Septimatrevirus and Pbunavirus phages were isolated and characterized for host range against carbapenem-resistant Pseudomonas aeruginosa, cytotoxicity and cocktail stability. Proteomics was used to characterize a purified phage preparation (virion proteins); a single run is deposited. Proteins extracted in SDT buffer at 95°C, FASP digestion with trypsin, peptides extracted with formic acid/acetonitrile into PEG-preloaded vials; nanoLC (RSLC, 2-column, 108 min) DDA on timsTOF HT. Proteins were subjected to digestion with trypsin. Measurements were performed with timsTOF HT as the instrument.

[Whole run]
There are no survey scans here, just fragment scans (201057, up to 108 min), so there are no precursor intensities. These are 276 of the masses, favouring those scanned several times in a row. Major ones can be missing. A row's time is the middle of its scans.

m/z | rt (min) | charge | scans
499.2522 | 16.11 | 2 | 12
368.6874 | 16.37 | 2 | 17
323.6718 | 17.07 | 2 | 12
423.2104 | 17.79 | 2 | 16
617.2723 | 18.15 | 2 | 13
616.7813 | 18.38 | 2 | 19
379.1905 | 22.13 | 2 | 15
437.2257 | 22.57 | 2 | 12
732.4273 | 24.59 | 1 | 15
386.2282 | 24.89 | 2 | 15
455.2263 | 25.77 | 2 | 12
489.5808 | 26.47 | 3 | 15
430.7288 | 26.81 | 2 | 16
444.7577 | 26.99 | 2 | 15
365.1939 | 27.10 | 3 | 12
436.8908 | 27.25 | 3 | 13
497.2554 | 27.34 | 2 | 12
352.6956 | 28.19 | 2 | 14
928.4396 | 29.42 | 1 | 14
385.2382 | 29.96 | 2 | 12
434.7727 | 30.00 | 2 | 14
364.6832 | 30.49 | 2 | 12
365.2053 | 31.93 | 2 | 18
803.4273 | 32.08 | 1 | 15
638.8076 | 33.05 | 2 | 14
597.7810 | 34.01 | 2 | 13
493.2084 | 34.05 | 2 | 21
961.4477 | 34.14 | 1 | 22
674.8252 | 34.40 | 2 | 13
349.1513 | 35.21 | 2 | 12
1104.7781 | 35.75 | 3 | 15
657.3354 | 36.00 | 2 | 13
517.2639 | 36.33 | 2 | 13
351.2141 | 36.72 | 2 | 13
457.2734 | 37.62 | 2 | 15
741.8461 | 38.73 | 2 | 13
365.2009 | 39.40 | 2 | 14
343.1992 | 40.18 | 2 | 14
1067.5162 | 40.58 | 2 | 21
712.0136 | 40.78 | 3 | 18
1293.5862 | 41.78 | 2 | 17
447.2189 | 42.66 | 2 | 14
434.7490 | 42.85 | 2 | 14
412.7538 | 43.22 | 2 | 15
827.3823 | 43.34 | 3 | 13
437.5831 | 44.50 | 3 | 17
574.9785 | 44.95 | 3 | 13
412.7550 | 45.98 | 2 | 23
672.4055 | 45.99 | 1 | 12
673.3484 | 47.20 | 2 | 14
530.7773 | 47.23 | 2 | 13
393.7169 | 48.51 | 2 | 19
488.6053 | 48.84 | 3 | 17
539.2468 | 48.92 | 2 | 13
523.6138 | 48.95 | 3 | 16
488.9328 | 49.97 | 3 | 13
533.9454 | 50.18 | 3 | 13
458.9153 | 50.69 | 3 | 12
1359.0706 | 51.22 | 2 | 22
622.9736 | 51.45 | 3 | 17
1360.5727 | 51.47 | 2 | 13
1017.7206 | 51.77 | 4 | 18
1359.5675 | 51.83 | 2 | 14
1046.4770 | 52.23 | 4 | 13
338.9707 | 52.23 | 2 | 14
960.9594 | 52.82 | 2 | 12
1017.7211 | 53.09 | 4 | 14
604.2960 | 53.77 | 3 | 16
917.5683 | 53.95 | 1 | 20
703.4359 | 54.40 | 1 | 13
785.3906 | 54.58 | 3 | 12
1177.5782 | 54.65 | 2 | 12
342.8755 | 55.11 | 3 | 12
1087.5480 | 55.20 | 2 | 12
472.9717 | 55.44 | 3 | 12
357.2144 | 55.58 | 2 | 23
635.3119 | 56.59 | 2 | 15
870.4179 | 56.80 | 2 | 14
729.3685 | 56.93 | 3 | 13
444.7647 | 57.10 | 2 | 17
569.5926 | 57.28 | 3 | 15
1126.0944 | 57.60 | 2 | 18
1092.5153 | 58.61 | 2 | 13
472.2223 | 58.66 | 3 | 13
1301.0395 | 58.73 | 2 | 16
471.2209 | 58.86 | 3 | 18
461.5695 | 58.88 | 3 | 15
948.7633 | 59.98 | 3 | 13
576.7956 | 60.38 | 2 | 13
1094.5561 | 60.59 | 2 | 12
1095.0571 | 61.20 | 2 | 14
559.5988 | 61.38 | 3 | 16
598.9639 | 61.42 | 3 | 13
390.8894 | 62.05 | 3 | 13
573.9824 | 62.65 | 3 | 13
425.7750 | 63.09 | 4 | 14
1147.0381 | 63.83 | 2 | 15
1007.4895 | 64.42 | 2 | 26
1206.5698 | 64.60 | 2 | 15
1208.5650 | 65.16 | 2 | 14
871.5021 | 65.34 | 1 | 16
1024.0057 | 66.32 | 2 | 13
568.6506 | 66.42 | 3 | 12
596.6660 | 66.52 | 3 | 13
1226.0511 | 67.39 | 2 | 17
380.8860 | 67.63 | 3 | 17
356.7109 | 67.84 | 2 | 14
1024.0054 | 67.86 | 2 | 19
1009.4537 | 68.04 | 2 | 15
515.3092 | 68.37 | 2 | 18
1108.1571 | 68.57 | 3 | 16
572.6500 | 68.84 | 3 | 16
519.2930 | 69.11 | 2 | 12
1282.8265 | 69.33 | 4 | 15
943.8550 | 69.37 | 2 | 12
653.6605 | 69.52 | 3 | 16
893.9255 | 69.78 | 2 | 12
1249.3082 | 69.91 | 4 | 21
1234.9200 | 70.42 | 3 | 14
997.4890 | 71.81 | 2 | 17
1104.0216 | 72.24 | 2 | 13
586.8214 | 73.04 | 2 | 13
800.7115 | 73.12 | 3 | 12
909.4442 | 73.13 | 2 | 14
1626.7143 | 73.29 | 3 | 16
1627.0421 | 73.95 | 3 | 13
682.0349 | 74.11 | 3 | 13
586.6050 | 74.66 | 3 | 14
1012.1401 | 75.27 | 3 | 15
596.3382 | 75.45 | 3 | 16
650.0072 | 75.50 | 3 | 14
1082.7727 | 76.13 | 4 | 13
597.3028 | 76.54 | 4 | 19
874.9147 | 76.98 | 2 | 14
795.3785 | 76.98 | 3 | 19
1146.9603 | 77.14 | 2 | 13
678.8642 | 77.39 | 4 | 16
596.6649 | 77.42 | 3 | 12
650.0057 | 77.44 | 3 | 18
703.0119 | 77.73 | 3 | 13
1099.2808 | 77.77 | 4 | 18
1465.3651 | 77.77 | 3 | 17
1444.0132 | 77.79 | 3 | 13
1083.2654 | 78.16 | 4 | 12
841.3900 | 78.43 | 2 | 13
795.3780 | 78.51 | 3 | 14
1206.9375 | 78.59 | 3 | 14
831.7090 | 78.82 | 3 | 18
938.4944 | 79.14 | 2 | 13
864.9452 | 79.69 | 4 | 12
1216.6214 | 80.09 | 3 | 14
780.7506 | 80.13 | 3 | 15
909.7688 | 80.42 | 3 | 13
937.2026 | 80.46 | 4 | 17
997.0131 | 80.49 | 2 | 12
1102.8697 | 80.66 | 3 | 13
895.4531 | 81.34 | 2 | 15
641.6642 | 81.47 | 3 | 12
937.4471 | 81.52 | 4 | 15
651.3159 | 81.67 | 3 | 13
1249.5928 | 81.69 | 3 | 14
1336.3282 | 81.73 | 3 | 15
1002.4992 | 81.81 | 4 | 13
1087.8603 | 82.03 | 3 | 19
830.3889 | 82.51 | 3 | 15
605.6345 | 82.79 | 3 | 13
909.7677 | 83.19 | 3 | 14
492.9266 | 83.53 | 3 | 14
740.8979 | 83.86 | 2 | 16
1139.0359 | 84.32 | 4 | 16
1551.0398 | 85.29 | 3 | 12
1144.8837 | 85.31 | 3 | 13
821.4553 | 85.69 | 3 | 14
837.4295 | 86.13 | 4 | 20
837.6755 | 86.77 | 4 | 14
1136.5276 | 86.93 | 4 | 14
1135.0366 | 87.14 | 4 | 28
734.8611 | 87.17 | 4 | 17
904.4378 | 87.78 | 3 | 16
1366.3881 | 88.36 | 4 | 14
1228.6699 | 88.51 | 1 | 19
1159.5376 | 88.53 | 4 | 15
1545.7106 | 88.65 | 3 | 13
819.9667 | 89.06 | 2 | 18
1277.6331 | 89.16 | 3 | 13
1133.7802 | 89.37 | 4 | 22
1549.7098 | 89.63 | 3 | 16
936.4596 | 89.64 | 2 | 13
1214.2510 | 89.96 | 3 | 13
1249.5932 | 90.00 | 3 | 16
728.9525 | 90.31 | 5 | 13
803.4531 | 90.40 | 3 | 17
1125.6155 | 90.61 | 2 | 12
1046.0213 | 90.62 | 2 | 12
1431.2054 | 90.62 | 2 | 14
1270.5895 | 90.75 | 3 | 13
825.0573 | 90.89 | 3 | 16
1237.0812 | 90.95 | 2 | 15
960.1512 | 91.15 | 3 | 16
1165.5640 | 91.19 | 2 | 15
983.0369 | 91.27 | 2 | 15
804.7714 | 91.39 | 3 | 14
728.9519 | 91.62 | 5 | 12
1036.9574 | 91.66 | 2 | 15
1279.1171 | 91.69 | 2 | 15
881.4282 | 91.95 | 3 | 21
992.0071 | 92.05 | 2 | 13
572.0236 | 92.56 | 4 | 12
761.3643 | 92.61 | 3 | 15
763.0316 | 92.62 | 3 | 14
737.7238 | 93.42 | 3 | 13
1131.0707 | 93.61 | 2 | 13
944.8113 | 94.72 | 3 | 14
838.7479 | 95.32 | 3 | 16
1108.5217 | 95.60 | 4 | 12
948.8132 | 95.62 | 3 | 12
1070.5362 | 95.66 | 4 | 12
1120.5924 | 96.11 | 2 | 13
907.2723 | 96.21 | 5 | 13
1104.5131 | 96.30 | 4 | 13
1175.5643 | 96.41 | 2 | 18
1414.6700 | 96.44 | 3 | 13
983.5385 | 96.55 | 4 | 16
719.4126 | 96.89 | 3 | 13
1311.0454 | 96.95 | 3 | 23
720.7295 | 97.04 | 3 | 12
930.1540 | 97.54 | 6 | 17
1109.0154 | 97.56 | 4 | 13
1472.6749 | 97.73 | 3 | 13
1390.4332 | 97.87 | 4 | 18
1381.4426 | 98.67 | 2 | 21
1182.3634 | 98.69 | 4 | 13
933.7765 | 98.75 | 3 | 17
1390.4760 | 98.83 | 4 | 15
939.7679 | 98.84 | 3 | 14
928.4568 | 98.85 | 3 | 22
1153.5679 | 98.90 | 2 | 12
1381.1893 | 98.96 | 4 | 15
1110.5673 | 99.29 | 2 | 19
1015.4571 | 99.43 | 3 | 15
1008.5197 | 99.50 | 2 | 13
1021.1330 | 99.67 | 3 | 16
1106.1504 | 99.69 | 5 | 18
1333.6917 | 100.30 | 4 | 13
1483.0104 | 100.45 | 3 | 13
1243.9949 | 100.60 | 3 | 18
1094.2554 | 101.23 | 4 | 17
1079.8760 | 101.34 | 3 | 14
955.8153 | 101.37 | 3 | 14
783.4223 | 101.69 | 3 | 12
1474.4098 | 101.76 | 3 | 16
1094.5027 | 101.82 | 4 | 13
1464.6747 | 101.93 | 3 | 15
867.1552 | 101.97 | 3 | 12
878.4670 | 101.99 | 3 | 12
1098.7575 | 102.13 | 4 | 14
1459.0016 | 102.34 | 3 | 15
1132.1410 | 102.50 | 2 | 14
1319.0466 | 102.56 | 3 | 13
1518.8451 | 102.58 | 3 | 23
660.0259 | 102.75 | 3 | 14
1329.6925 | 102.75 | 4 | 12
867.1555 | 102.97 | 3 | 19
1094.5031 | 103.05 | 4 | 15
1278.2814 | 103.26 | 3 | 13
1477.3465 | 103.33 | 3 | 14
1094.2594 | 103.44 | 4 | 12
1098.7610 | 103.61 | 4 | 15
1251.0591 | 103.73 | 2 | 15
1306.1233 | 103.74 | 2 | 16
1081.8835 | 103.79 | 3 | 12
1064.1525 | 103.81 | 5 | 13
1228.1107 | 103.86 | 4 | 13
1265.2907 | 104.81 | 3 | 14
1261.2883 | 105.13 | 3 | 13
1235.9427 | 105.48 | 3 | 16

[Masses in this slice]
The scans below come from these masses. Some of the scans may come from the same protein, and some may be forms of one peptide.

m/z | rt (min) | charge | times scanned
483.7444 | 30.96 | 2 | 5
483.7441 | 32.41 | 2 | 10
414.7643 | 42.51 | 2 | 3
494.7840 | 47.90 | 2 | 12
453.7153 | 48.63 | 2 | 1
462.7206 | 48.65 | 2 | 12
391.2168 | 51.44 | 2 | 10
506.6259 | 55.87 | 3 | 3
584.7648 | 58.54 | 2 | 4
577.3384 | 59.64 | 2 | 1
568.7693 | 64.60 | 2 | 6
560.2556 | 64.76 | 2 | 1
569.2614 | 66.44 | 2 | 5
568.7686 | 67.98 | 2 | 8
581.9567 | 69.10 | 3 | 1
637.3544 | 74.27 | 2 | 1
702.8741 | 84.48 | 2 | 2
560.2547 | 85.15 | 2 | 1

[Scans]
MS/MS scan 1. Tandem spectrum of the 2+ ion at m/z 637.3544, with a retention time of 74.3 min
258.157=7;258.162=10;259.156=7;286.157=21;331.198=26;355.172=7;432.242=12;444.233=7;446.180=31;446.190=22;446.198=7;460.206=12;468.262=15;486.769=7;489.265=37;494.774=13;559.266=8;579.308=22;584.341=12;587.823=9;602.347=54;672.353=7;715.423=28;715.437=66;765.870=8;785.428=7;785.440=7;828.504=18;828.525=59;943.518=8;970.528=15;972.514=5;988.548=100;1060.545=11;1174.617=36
Ion assignments: y3+ at 331.198; y4+ at 432.242; y5+ at 489.265; y6+ at 602.347; y7+ at 715.437; y8+ at 828.525; y9+ at 988.548; y9++ at 494.774; y10+ at 1174.617; y10++ at 587.823; b2+ at 286.157; b3+ at 446.190; b4+ at 559.266; b5+ at 672.353; b6+ at 785.440; b8+ at 943.518; y6-H2O+ at 584.341; y9-H2O+ at 970.528; y10-NH3++ at 579.308; a2+ at 258.162
Candidate sequences: {"VWC(+57.02)IILGTPSK": "99%"}
From: Uncharacterized protein (A0A6M4B741, Pseudomonas phage Epa15)

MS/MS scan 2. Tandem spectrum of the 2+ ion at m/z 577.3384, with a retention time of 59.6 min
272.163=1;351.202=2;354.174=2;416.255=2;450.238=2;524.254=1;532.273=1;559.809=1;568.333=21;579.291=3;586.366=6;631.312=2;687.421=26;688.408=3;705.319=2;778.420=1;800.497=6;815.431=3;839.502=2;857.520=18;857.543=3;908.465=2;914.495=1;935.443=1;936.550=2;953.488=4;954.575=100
Ion assignments: y3+ at 416.255; y5+ at 586.366; y6+ at 687.421; y7+ at 800.497; y8+ at 857.520; y9+ at 954.575; b4+ at 354.174; y8-H2O+ at 839.502; y9-H2O+ at 936.550; b5-NH3+ at 450.238; precursor-H2O++ at 568.333
Candidate sequences: {"QAPGITGLIQR": "99%"}
From: Uncharacterized protein (A0A6M4B741, Pseudomonas phage Epa15)

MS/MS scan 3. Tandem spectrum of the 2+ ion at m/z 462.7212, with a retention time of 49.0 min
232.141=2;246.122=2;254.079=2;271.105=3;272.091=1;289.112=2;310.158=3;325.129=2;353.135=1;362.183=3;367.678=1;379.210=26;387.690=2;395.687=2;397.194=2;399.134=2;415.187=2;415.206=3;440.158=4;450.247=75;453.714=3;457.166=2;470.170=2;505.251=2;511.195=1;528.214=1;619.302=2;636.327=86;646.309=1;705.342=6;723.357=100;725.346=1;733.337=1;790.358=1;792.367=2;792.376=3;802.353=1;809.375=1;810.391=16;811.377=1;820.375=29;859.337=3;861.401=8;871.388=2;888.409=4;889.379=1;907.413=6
Ion assignments: y2+ at 232.141; y3+ at 379.210; y4+ at 450.247; y5+ at 636.327; y6+ at 723.357; y6++ at 362.183; y7+ at 810.391; b3+ at 289.112; y5-NH3+ at 619.302; y6-H2O+ at 705.342; y7-H2O+ at 792.376; b3-H2O+ at 271.105; b3-NH3+ at 272.091; precursor-H2O++ at 453.714
Candidate sequences: {"NSSWAFGR": "99%"}
From: Uncharacterized protein (A0A6M4B741, Pseudomonas phage Epa15)

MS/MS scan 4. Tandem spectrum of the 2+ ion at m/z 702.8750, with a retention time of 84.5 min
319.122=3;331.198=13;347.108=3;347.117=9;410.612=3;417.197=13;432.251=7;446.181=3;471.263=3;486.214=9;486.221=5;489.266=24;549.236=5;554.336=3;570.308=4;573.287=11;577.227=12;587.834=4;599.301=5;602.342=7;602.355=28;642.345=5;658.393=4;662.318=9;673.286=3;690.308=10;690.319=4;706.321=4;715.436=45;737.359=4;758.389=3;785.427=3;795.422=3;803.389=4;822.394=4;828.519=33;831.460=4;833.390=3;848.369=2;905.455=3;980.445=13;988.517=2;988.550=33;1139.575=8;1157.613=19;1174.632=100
Against scan 1, this peptide measures about 131.04 Da heavier. The peaks in common include that scan's y3+, y4+, y5+, y6+, y7+, y8+, y9+ and y10+. Moved by the same mass: that scan's b2+ to 417.197 (b3+ here), b3+ to 577.227 (b4+ here), b4+ to 690.308 (b5+ here), b5+ to 803.389 (b6+ here).
Ion assignments: y3+ at 331.198; y4+ at 432.251; y5+ at 489.266; y6+ at 602.355; y7+ at 715.436; y8+ at 828.519; y9+ at 988.550; y10+ at 1174.632; b3+ at 417.197; b4+ at 577.227; b5+ at 690.308; b6+ at 803.389; y5-H2O+ at 471.263; y10-NH3+ at 1157.613; a4+ at 549.236; a5+ at 662.318; int(WC(+57.02)-CO) at 319.122; int(WC(+57.02)) at 347.117; int(WC(+57.02)II) at 573.287
Candidate sequences: {"MVWC(+57.02)IILGTPSK": "99%"}
From: Uncharacterized protein (A0A6M4B741, Pseudomonas phage Epa15)

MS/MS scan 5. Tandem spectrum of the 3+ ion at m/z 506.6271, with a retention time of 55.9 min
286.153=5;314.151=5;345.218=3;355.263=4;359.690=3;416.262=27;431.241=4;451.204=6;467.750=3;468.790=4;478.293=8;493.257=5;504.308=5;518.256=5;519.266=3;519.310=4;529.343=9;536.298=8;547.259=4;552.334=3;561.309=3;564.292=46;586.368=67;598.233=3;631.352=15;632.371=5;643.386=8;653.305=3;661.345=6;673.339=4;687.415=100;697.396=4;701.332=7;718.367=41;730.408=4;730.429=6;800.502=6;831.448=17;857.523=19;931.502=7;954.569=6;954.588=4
Compared with scan 2, the neutral mass is about 364.20 Da heavier. Recurring here: scan 2's y3+, y5+, y6+, y7+, y8+ and y9+. Shifted by that mass: scan 2's b4+ to 718.367 (b7+ here).
Ion assignments: y3+ at 416.262; y4+ at 529.343; y5+ at 586.368; y6+ at 687.415; y7+ at 800.502; y8+ at 857.523; y9+ at 954.569; b4+ at 493.257; b5+ at 564.292; b6+ at 661.345; b7+ at 718.367; b7++ at 359.690; b8+ at 831.448; y2-NH3+ at 286.153; y9-H2O++ at 468.790; y10-H2O++ at 504.308; b5-NH3+ at 547.259; b7-NH3+ at 701.332; a5+ at 536.298; int(HNQA) at 451.204
Candidate sequences: {"LHNQAPGITGLIQR": "99%"}
From: Uncharacterized protein (A0A6M4B741, Pseudomonas phage Epa15)

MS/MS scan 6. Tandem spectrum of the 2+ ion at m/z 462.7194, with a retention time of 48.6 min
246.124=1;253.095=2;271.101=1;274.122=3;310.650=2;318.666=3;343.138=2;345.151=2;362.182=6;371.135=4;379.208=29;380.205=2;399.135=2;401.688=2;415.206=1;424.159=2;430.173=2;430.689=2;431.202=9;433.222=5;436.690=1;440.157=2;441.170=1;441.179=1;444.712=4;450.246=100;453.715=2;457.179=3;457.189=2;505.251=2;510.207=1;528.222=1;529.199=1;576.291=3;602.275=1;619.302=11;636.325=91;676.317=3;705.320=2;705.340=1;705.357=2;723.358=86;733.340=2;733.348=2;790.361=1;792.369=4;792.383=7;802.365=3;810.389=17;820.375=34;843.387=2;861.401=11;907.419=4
Same precursor as scan 3 and at about the same time. The peaks in common include scan 3's y3+, y4+, y5+, y6+, y6++ and y7+.
Ion assignments: y3+ at 379.208; y4+ at 450.246; y5+ at 636.325; y5++ at 318.666; y6+ at 723.358; y6++ at 362.182; y7+ at 810.389; y4-NH3+ at 433.222; y5-NH3+ at 619.302; y6-H2O+ at 705.340; y7-H2O+ at 792.383; b3-H2O+ at 271.101; b4-H2O+ at 457.179; b5-H2O+ at 528.222; b5-NH3+ at 529.199; precursor-H2O++ at 453.715
Candidate sequences: {"NSSWAFGR": "99%"}
From: Uncharacterized protein (A0A6M4B741, Pseudomonas phage Epa15)

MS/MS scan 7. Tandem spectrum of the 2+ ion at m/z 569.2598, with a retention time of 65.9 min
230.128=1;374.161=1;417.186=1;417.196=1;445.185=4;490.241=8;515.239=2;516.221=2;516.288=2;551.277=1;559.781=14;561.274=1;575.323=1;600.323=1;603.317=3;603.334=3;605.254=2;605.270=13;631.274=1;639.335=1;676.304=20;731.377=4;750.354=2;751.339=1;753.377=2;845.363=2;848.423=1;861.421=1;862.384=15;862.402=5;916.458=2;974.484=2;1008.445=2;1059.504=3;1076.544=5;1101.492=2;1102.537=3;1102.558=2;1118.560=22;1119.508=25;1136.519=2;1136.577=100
Ion assignments: y3+ at 490.241; y4+ at 605.270; y5+ at 676.304; y6+ at 862.384; y6-NH3+ at 845.363; b3-NH3+ at 445.185; b4-H2O+ at 515.239; b4-NH3+ at 516.221
Candidate sequences: {"QFWAN(+0.98)WER": "99%"}
From: Uncharacterized protein (A0A6M4B741, Pseudomonas phage Epa15)

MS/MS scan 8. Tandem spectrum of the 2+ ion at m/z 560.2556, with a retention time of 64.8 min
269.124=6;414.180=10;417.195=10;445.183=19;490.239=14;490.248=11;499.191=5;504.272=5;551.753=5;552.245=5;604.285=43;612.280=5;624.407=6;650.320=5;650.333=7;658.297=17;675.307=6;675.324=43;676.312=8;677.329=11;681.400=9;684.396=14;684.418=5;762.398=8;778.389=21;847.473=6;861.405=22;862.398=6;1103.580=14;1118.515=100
Ion assignments: y3+ at 490.239; y4+ at 604.285; y5+ at 675.324; y6+ at 861.405; b3+ at 445.183; y5-NH3+ at 658.297; b4-NH3+ at 499.191; a3+ at 417.195
Candidate sequences: {"(-17.03)-QFWANWER": "99%"}
From: Uncharacterized protein (A0A6M4B741, Pseudomonas phage Epa15)

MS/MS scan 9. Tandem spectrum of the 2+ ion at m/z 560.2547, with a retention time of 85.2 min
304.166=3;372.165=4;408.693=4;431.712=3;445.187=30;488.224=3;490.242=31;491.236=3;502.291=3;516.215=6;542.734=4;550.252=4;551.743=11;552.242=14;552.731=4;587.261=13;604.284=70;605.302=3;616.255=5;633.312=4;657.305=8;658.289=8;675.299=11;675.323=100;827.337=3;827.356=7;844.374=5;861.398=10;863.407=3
Same precursor as scan 8, but 20 min later. The peaks in common include scan 8's b3+, y3+, y4+, y5+ and y6+.
Ion assignments: y2+ at 304.166; y3+ at 490.242; y4+ at 604.284; y5+ at 675.323; y6+ at 861.398; b3+ at 445.187; y4-NH3+ at 587.261; y5-H2O+ at 657.305; y5-NH3+ at 658.289; y6-NH3+ at 844.374; precursor-NH3++ at 551.743; int(WAN) at 372.165; precursor-NH3++ isotope at 552.242
Candidate sequences: {"(-17.03)-QFWANWER": "99%"}
From: Uncharacterized protein (A0A6M4B741, Pseudomonas phage Epa15)

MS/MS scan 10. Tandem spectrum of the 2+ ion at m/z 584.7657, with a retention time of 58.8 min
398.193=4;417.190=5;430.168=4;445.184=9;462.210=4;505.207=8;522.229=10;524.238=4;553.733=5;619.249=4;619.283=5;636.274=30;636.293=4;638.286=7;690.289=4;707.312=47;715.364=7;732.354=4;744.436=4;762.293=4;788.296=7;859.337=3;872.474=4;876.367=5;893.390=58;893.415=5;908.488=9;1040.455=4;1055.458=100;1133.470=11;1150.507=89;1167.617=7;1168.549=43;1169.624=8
Relative to scan 7, the neutral mass is about 31.01 Da heavier. Shifted by that mass: scan 7's y4+ to 636.274, y5+ to 707.312, y6+ to 893.390.
Ion assignments: y3+ at 522.229; y4+ at 636.274; y5+ at 707.312; y6+ at 893.390; y7+ at 1040.455; b3+ at 462.210; y3-NH3+ at 505.207; y4-NH3+ at 619.249; y5-NH3+ at 690.289; y6-NH3+ at 876.367; b3-NH3+ at 445.184
Candidate sequences: {"QFWANW(+31.99)ER": "85%"}
From: Uncharacterized protein (A0A6M4B741, Pseudomonas phage Epa15)

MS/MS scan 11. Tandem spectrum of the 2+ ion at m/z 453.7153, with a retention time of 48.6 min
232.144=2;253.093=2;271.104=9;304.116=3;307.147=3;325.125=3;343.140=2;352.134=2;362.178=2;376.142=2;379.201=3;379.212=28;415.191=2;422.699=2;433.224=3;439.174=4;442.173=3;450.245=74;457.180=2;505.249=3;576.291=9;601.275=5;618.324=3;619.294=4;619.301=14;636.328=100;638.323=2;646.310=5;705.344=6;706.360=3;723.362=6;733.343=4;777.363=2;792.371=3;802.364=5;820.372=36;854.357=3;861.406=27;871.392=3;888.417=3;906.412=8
Relative to scan 6, the neutral mass is about 18.01 Da lighter. Recurring here: that scan's y3+, y4+, y5+, y6+ and y6++. Shifted by that mass: that scan's y7+ to 792.371.
Ion assignments: y2+ at 232.144; y3+ at 379.212; y4+ at 450.245; y5+ at 636.328; y6+ at 723.362; y6++ at 362.178; y7+ at 792.371; b3+ at 271.104; b4+ at 457.180; y4-NH3+ at 433.224; y5-NH3+ at 619.301; y6-H2O+ at 705.344; b3-H2O+ at 253.093; b4-H2O+ at 439.174; int(S(-18.01)SW) at 343.140
Candidate sequences: {"NS(-18.01)SWAFGR": "65%", "NSS(-18.01)WAFGR": "25%"}
From: Uncharacterized protein (A0A6M4B741, Pseudomonas phage Epa15)

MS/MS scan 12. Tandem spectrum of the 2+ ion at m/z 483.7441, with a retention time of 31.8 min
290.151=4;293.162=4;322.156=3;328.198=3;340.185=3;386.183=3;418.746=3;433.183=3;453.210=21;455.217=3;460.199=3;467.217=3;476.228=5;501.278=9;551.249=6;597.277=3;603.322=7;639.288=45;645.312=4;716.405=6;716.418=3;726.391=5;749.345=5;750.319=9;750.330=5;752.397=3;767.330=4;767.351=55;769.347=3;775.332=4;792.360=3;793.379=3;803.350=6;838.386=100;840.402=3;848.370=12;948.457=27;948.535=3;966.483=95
Ion assignments: y2+ at 290.151; y3+ at 453.210; y4+ at 639.288; y5+ at 767.351; y6+ at 838.386; b3+ at 328.198; b6+ at 792.360; y5-H2O+ at 749.345; y5-NH3+ at 750.319; b6-NH3+ at 775.332; precursor+ at 966.483; int(AQW) at 386.183
Candidate sequences: {"KAQWYDR": "99%"}
From: Uncharacterized protein (A0A6M4B741, Pseudomonas phage Epa15)

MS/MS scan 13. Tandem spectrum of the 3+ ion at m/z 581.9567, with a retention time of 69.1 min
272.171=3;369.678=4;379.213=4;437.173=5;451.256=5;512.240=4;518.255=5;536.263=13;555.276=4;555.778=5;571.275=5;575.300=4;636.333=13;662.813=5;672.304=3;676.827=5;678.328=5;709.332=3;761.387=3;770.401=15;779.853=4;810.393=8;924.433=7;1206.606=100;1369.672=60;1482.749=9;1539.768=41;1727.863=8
Relative to scan 3, this peptide measures about 819.42 Da heavier. Recurring here: that scan's y3+, y5+ and y7+.
Ion assignments: y3+ at 379.213; y5+ at 636.333; y7+ at 810.393; y8+ at 924.433; y9++ at 555.276; y10+ at 1206.606; y11+ at 1369.672; y12+ at 1482.749; y13+ at 1539.768; y13++ at 770.401; y11-NH3++ at 676.827; y13-H2O++ at 761.387; y9++ isotope at 555.778
Candidate sequences: {"GFGLYPK(+57.02)NSSWAFGR": "90%"}
From: Uncharacterized protein (A0A6M4B741, Pseudomonas phage Epa15)

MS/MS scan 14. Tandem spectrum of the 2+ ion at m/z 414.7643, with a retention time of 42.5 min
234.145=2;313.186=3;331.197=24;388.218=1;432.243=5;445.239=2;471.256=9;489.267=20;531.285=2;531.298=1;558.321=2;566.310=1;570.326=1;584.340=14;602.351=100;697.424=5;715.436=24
Against scan 1, this peptide measures about 445.18 Da lighter. Shared peaks include scan 1's y3+, y4+, y5+, y6+ and y7+.
Ion assignments: y2+ at 234.145; y3+ at 331.197; y4+ at 432.243; y5+ at 489.267; y6+ at 602.351; y7+ at 715.436; y3-H2O+ at 313.186; y5-H2O+ at 471.256; y6-H2O+ at 584.340; y7-H2O+ at 697.424
Candidate sequences: {"IILGTPSK": "99%"}
From: Uncharacterized protein (A0A6M4B741, Pseudomonas phage Epa15)

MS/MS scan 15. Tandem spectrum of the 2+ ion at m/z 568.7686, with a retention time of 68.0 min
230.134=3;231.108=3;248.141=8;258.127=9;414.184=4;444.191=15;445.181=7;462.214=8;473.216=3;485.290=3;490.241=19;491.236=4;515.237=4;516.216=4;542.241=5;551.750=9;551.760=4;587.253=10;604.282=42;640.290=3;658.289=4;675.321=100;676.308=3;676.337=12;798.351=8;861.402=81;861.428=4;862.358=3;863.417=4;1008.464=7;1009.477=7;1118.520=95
Relative to scan 7, the neutral mass is about 0.98 Da lighter. Recurring here: scan 7's y3+. Shifted by that mass: that scan's y4+ to 604.282, y5+ to 675.321, y6+ to 861.402.
Ion assignments: y3+ at 490.241; y4+ at 604.282; y5+ at 675.321; y6+ at 861.402; y7+ at 1008.464; b3+ at 462.214; y3-NH3+ at 473.216; y4-NH3+ at 587.253; y5-NH3+ at 658.289; b2-H2O+ at 258.127; b4-H2O+ at 515.237; a2+ at 248.141
Candidate sequences: {"QFWANWER": "99%"}
From: Uncharacterized protein (A0A6M4B741, Pseudomonas phage Epa15)

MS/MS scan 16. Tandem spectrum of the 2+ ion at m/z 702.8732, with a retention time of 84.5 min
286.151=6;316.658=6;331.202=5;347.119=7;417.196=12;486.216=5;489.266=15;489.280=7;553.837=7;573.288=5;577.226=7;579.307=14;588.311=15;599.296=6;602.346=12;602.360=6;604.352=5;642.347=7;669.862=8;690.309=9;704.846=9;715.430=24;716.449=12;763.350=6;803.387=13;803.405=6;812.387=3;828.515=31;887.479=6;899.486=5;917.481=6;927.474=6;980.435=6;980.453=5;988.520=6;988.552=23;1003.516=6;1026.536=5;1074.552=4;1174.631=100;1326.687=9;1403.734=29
The same precursor as scan 4 and at about the same time. Recurring here: that scan's b6+, y3+, y5+, y6+, y7+, y8+, y9+ and y10+.
Ion assignments: y3+ at 331.202; y5+ at 489.266; y6+ at 602.346; y7+ at 715.430; y8+ at 828.515; y9+ at 988.552; y10+ at 1174.631; b3+ at 417.196; b4+ at 577.226; b5+ at 690.309; b6+ at 803.387; b9+ at 1074.552; y10-NH3++ at 579.307; int(WC(+57.02)) at 347.119; int(WC(+57.02)II) at 573.288
Candidate sequences: {"MVWC(+57.02)IILGTPSK": "99%"}
From: Uncharacterized protein (A0A6M4B741, Pseudomonas phage Epa15)

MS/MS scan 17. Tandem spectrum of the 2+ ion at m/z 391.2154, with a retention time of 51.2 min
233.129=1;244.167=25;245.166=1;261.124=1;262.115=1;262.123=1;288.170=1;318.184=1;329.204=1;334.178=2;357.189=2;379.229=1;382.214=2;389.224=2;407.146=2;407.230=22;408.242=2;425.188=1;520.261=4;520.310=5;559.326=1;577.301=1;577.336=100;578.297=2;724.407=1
Against scan 13, the neutral mass is about 962.43 Da lighter. Shifted by that mass: that scan's y10+ to 244.167 (y2+ here), y11+ to 407.230 (y3+ here), y12+ to 520.310 (y4+ here), y13+ to 577.336 (y5+ here).
Ion assignments: y2+ at 244.167; y3+ at 407.230; y4+ at 520.310; y5+ at 577.336; y6+ at 724.407; b3+ at 262.115; b4-H2O+ at 357.189; b5-H2O+ at 520.261; precursor-H2O++ at 382.214; int(YP-CO) at 233.129; int(YP) at 261.124; int(FGL) at 318.184; int(GLY) at 334.178
Candidate sequences: {"GFGLYPK": "99%"}
From: Uncharacterized protein (A0A6M4B741, Pseudomonas phage Epa15)

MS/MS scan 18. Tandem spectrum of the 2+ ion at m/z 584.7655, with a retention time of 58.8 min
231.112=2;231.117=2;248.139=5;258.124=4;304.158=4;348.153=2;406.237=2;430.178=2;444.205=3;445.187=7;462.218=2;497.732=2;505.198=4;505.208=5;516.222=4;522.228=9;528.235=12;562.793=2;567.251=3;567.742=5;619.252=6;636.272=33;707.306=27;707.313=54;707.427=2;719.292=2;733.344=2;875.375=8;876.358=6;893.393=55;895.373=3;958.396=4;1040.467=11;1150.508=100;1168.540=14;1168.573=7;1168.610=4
The same precursor as scan 10 and at about the same time. Recurring here: that scan's b3+, y3+, y4+, y5+, y6+ and y7+.
Ion assignments: y2+ at 304.158; y3+ at 522.228; y4+ at 636.272; y5+ at 707.313; y6+ at 893.393; y7+ at 1040.467; b3+ at 462.218; y3-NH3+ at 505.208; y4-NH3+ at 619.252; y6-H2O+ at 875.375; y6-NH3+ at 876.358; b2-H2O+ at 258.124; b3-H2O+ at 444.205; b3-NH3+ at 445.187; b4-NH3+ at 516.222; a2+ at 248.139
Candidate sequences: {"QFWANW(+31.99)ER": "90%"}
From: Uncharacterized protein (A0A6M4B741, Pseudomonas phage Epa15)

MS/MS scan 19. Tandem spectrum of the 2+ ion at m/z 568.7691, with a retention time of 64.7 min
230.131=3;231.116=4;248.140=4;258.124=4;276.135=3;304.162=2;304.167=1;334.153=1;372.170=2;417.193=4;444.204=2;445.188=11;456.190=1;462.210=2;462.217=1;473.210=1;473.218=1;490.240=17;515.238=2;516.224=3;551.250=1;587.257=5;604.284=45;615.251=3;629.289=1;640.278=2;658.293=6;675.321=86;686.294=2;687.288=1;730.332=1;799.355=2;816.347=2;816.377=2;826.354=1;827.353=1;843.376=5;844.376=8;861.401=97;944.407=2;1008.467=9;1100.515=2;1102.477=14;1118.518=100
The same precursor as scan 15, but 3 min earlier. Recurring here: scan 15's b3+, y3+, y4+, y5+, y6+ and y7+.
Ion assignments: y2+ at 304.162; y3+ at 490.240; y4+ at 604.284; y5+ at 675.321; y6+ at 861.401; y7+ at 1008.467; b2+ at 276.135; b3+ at 462.217; y3-NH3+ at 473.218; y4-NH3+ at 587.257; y5-NH3+ at 658.293; y6-NH3+ at 844.376; b2-H2O+ at 258.124; b3-H2O+ at 444.204; b3-NH3+ at 445.188; b4-H2O+ at 515.238; b4-NH3+ at 516.224; b5-H2O+ at 629.289; b6-NH3+ at 816.347; b7-H2O+ at 944.407; a2+ at 248.140; int(FW) at 334.153; int(WAN) at 372.170
Candidate sequences: {"QFWANWER": "99%"}
From: Uncharacterized protein (A0A6M4B741, Pseudomonas phage Epa15)

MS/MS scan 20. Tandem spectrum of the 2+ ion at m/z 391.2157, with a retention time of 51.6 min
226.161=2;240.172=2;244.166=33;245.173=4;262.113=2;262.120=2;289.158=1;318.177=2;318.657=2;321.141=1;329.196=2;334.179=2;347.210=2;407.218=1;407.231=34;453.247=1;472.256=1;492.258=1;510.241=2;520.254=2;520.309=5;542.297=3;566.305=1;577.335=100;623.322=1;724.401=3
The same precursor as scan 17 and at about the same time. The peaks in common include that scan's b3+, y2+, y3+, y4+, y5+ and y6+.
Ion assignments: y2+ at 244.166; y3+ at 407.231; y4+ at 520.309; y5+ at 577.335; y6+ at 724.401; b3+ at 262.120; b5-H2O+ at 520.254; int(GLY) at 334.179
Candidate sequences: {"GFGLYPK": "99%"}
From: Uncharacterized protein (A0A6M4B741, Pseudomonas phage Epa15)

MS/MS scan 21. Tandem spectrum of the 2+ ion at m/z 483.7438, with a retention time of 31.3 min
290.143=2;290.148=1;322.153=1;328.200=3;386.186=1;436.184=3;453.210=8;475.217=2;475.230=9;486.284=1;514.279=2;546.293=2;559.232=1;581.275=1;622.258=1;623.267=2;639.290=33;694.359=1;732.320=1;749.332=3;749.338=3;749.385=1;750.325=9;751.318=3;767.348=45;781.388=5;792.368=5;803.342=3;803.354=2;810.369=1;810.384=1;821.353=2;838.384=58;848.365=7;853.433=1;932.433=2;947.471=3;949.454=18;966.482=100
The same precursor as scan 12. Shared peaks include scan 12's b3+, b6+, y2+, y3+, y4+, y5+ and y6+.
Ion assignments: y2+ at 290.148; y3+ at 453.210; y4+ at 639.290; y5+ at 767.348; y6+ at 838.384; b3+ at 328.200; b4+ at 514.279; b6+ at 792.368; y3-NH3+ at 436.184; y4-NH3+ at 622.258; y5-H2O+ at 749.338; y5-NH3+ at 750.325; y6-NH3+ at 821.353; a4+ at 486.284; precursor-NH3++ at 475.230; precursor+ at 966.482; int(AQW) at 386.186
Candidate sequences: {"KAQWYDR": "99%"}
From: Uncharacterized protein (A0A6M4B741, Pseudomonas phage Epa15)

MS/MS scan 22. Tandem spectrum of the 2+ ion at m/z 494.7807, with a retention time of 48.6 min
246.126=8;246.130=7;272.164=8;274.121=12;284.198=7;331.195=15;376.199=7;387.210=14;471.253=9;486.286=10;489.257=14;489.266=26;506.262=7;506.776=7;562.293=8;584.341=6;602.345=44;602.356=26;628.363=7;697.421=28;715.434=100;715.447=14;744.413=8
Relative to scan 14, the neutral mass is about 160.03 Da heavier. The peaks in common include that scan's y3+, y5+, y6+ and y7+.
Ion assignments: y3+ at 331.195; y5+ at 489.266; y6+ at 602.356; y7+ at 715.434; b2+ at 274.121; b3+ at 387.210; y5-H2O+ at 471.253; y6-H2O+ at 584.341; y7-H2O+ at 697.421; a2+ at 246.126; int(ILG) at 284.198
Candidate sequences: {"C(+57.02)IILGTPSK": "99%"}
From: Uncharacterized protein (A0A6M4B741, Pseudomonas phage Epa15)

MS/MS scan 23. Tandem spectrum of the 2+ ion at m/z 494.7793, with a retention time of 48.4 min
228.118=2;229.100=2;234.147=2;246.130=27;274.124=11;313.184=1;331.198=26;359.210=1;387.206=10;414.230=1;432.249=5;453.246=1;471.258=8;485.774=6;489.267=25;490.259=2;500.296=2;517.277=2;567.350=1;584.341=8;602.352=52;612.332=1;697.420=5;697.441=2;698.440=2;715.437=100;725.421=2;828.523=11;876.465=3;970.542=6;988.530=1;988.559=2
The same precursor as scan 22 and at about the same time. The peaks in common include scan 22's b2+, b3+, y3+, y5+, y6+ and y7+.
Ion assignments: y2+ at 234.147; y3+ at 331.198; y4+ at 432.249; y5+ at 489.267; y6+ at 602.352; y7+ at 715.437; y8+ at 828.523; b2+ at 274.124; b3+ at 387.206; b4+ at 500.296; y3-H2O+ at 313.184; y4-H2O+ at 414.230; y5-H2O+ at 471.258; y6-H2O+ at 584.341; y7-H2O+ at 697.420; a2+ at 246.130; a3+ at 359.210; precursor-H2O++ at 485.774; precursor+ at 988.559
Candidate sequences: {"C(+57.02)IILGTPSK": "99%"}
From: Uncharacterized protein (A0A6M4B741, Pseudomonas phage Epa15)

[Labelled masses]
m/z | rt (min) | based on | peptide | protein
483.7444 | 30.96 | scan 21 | KAQWYDR | Uncharacterized protein (A0A6M4B741)
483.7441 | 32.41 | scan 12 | KAQWYDR | Uncharacterized protein (A0A6M4B741)
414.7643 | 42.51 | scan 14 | IILGTPSK | Uncharacterized protein (A0A6M4B741)
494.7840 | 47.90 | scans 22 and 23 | C(+57.02)IILGTPSK | Uncharacterized protein (A0A6M4B741)
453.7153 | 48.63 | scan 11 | NS(-18.01)SWAFGR (site uncertain) | Uncharacterized protein (A0A6M4B741)
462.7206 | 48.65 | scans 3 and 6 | NSSWAFGR | Uncharacterized protein (A0A6M4B741)
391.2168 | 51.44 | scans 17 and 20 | GFGLYPK | Uncharacterized protein (A0A6M4B741)
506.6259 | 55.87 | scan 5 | LHNQAPGITGLIQR | Uncharacterized protein (A0A6M4B741)
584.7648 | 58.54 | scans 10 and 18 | QFWANW(+31.99)ER | Uncharacterized protein (A0A6M4B741)
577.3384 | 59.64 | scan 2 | QAPGITGLIQR | Uncharacterized protein (A0A6M4B741)
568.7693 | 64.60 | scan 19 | QFWANWER | Uncharacterized protein (A0A6M4B741)
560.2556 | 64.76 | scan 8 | (-17.03)-QFWANWER | Uncharacterized protein (A0A6M4B741)
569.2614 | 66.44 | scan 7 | QFWAN(+0.98)WER | Uncharacterized protein (A0A6M4B741)
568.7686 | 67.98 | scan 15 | QFWANWER | Uncharacterized protein (A0A6M4B741)
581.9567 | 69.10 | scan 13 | GFGLYPK(+57.02)NSSWAFGR | Uncharacterized protein (A0A6M4B741)
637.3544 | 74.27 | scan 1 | VWC(+57.02)IILGTPSK | Uncharacterized protein (A0A6M4B741)
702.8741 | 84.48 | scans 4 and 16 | MVWC(+57.02)IILGTPSK | Uncharacterized protein (A0A6M4B741)
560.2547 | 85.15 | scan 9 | (-17.03)-QFWANWER | Uncharacterized protein (A0A6M4B741)

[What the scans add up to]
- Scans 1, 2, 3, 4, 5, 6, 7, 8, 9, 10, 11, 12, 13, 14, 15, 16, 17, 18, 19, 20, 21, 22 and 23: 11 peptides of Uncharacterized protein (A0A6M4B741, Pseudomonas phage Epa15). These scans cover residues 17-37, 41-48 and 62-88 of its 504 residues.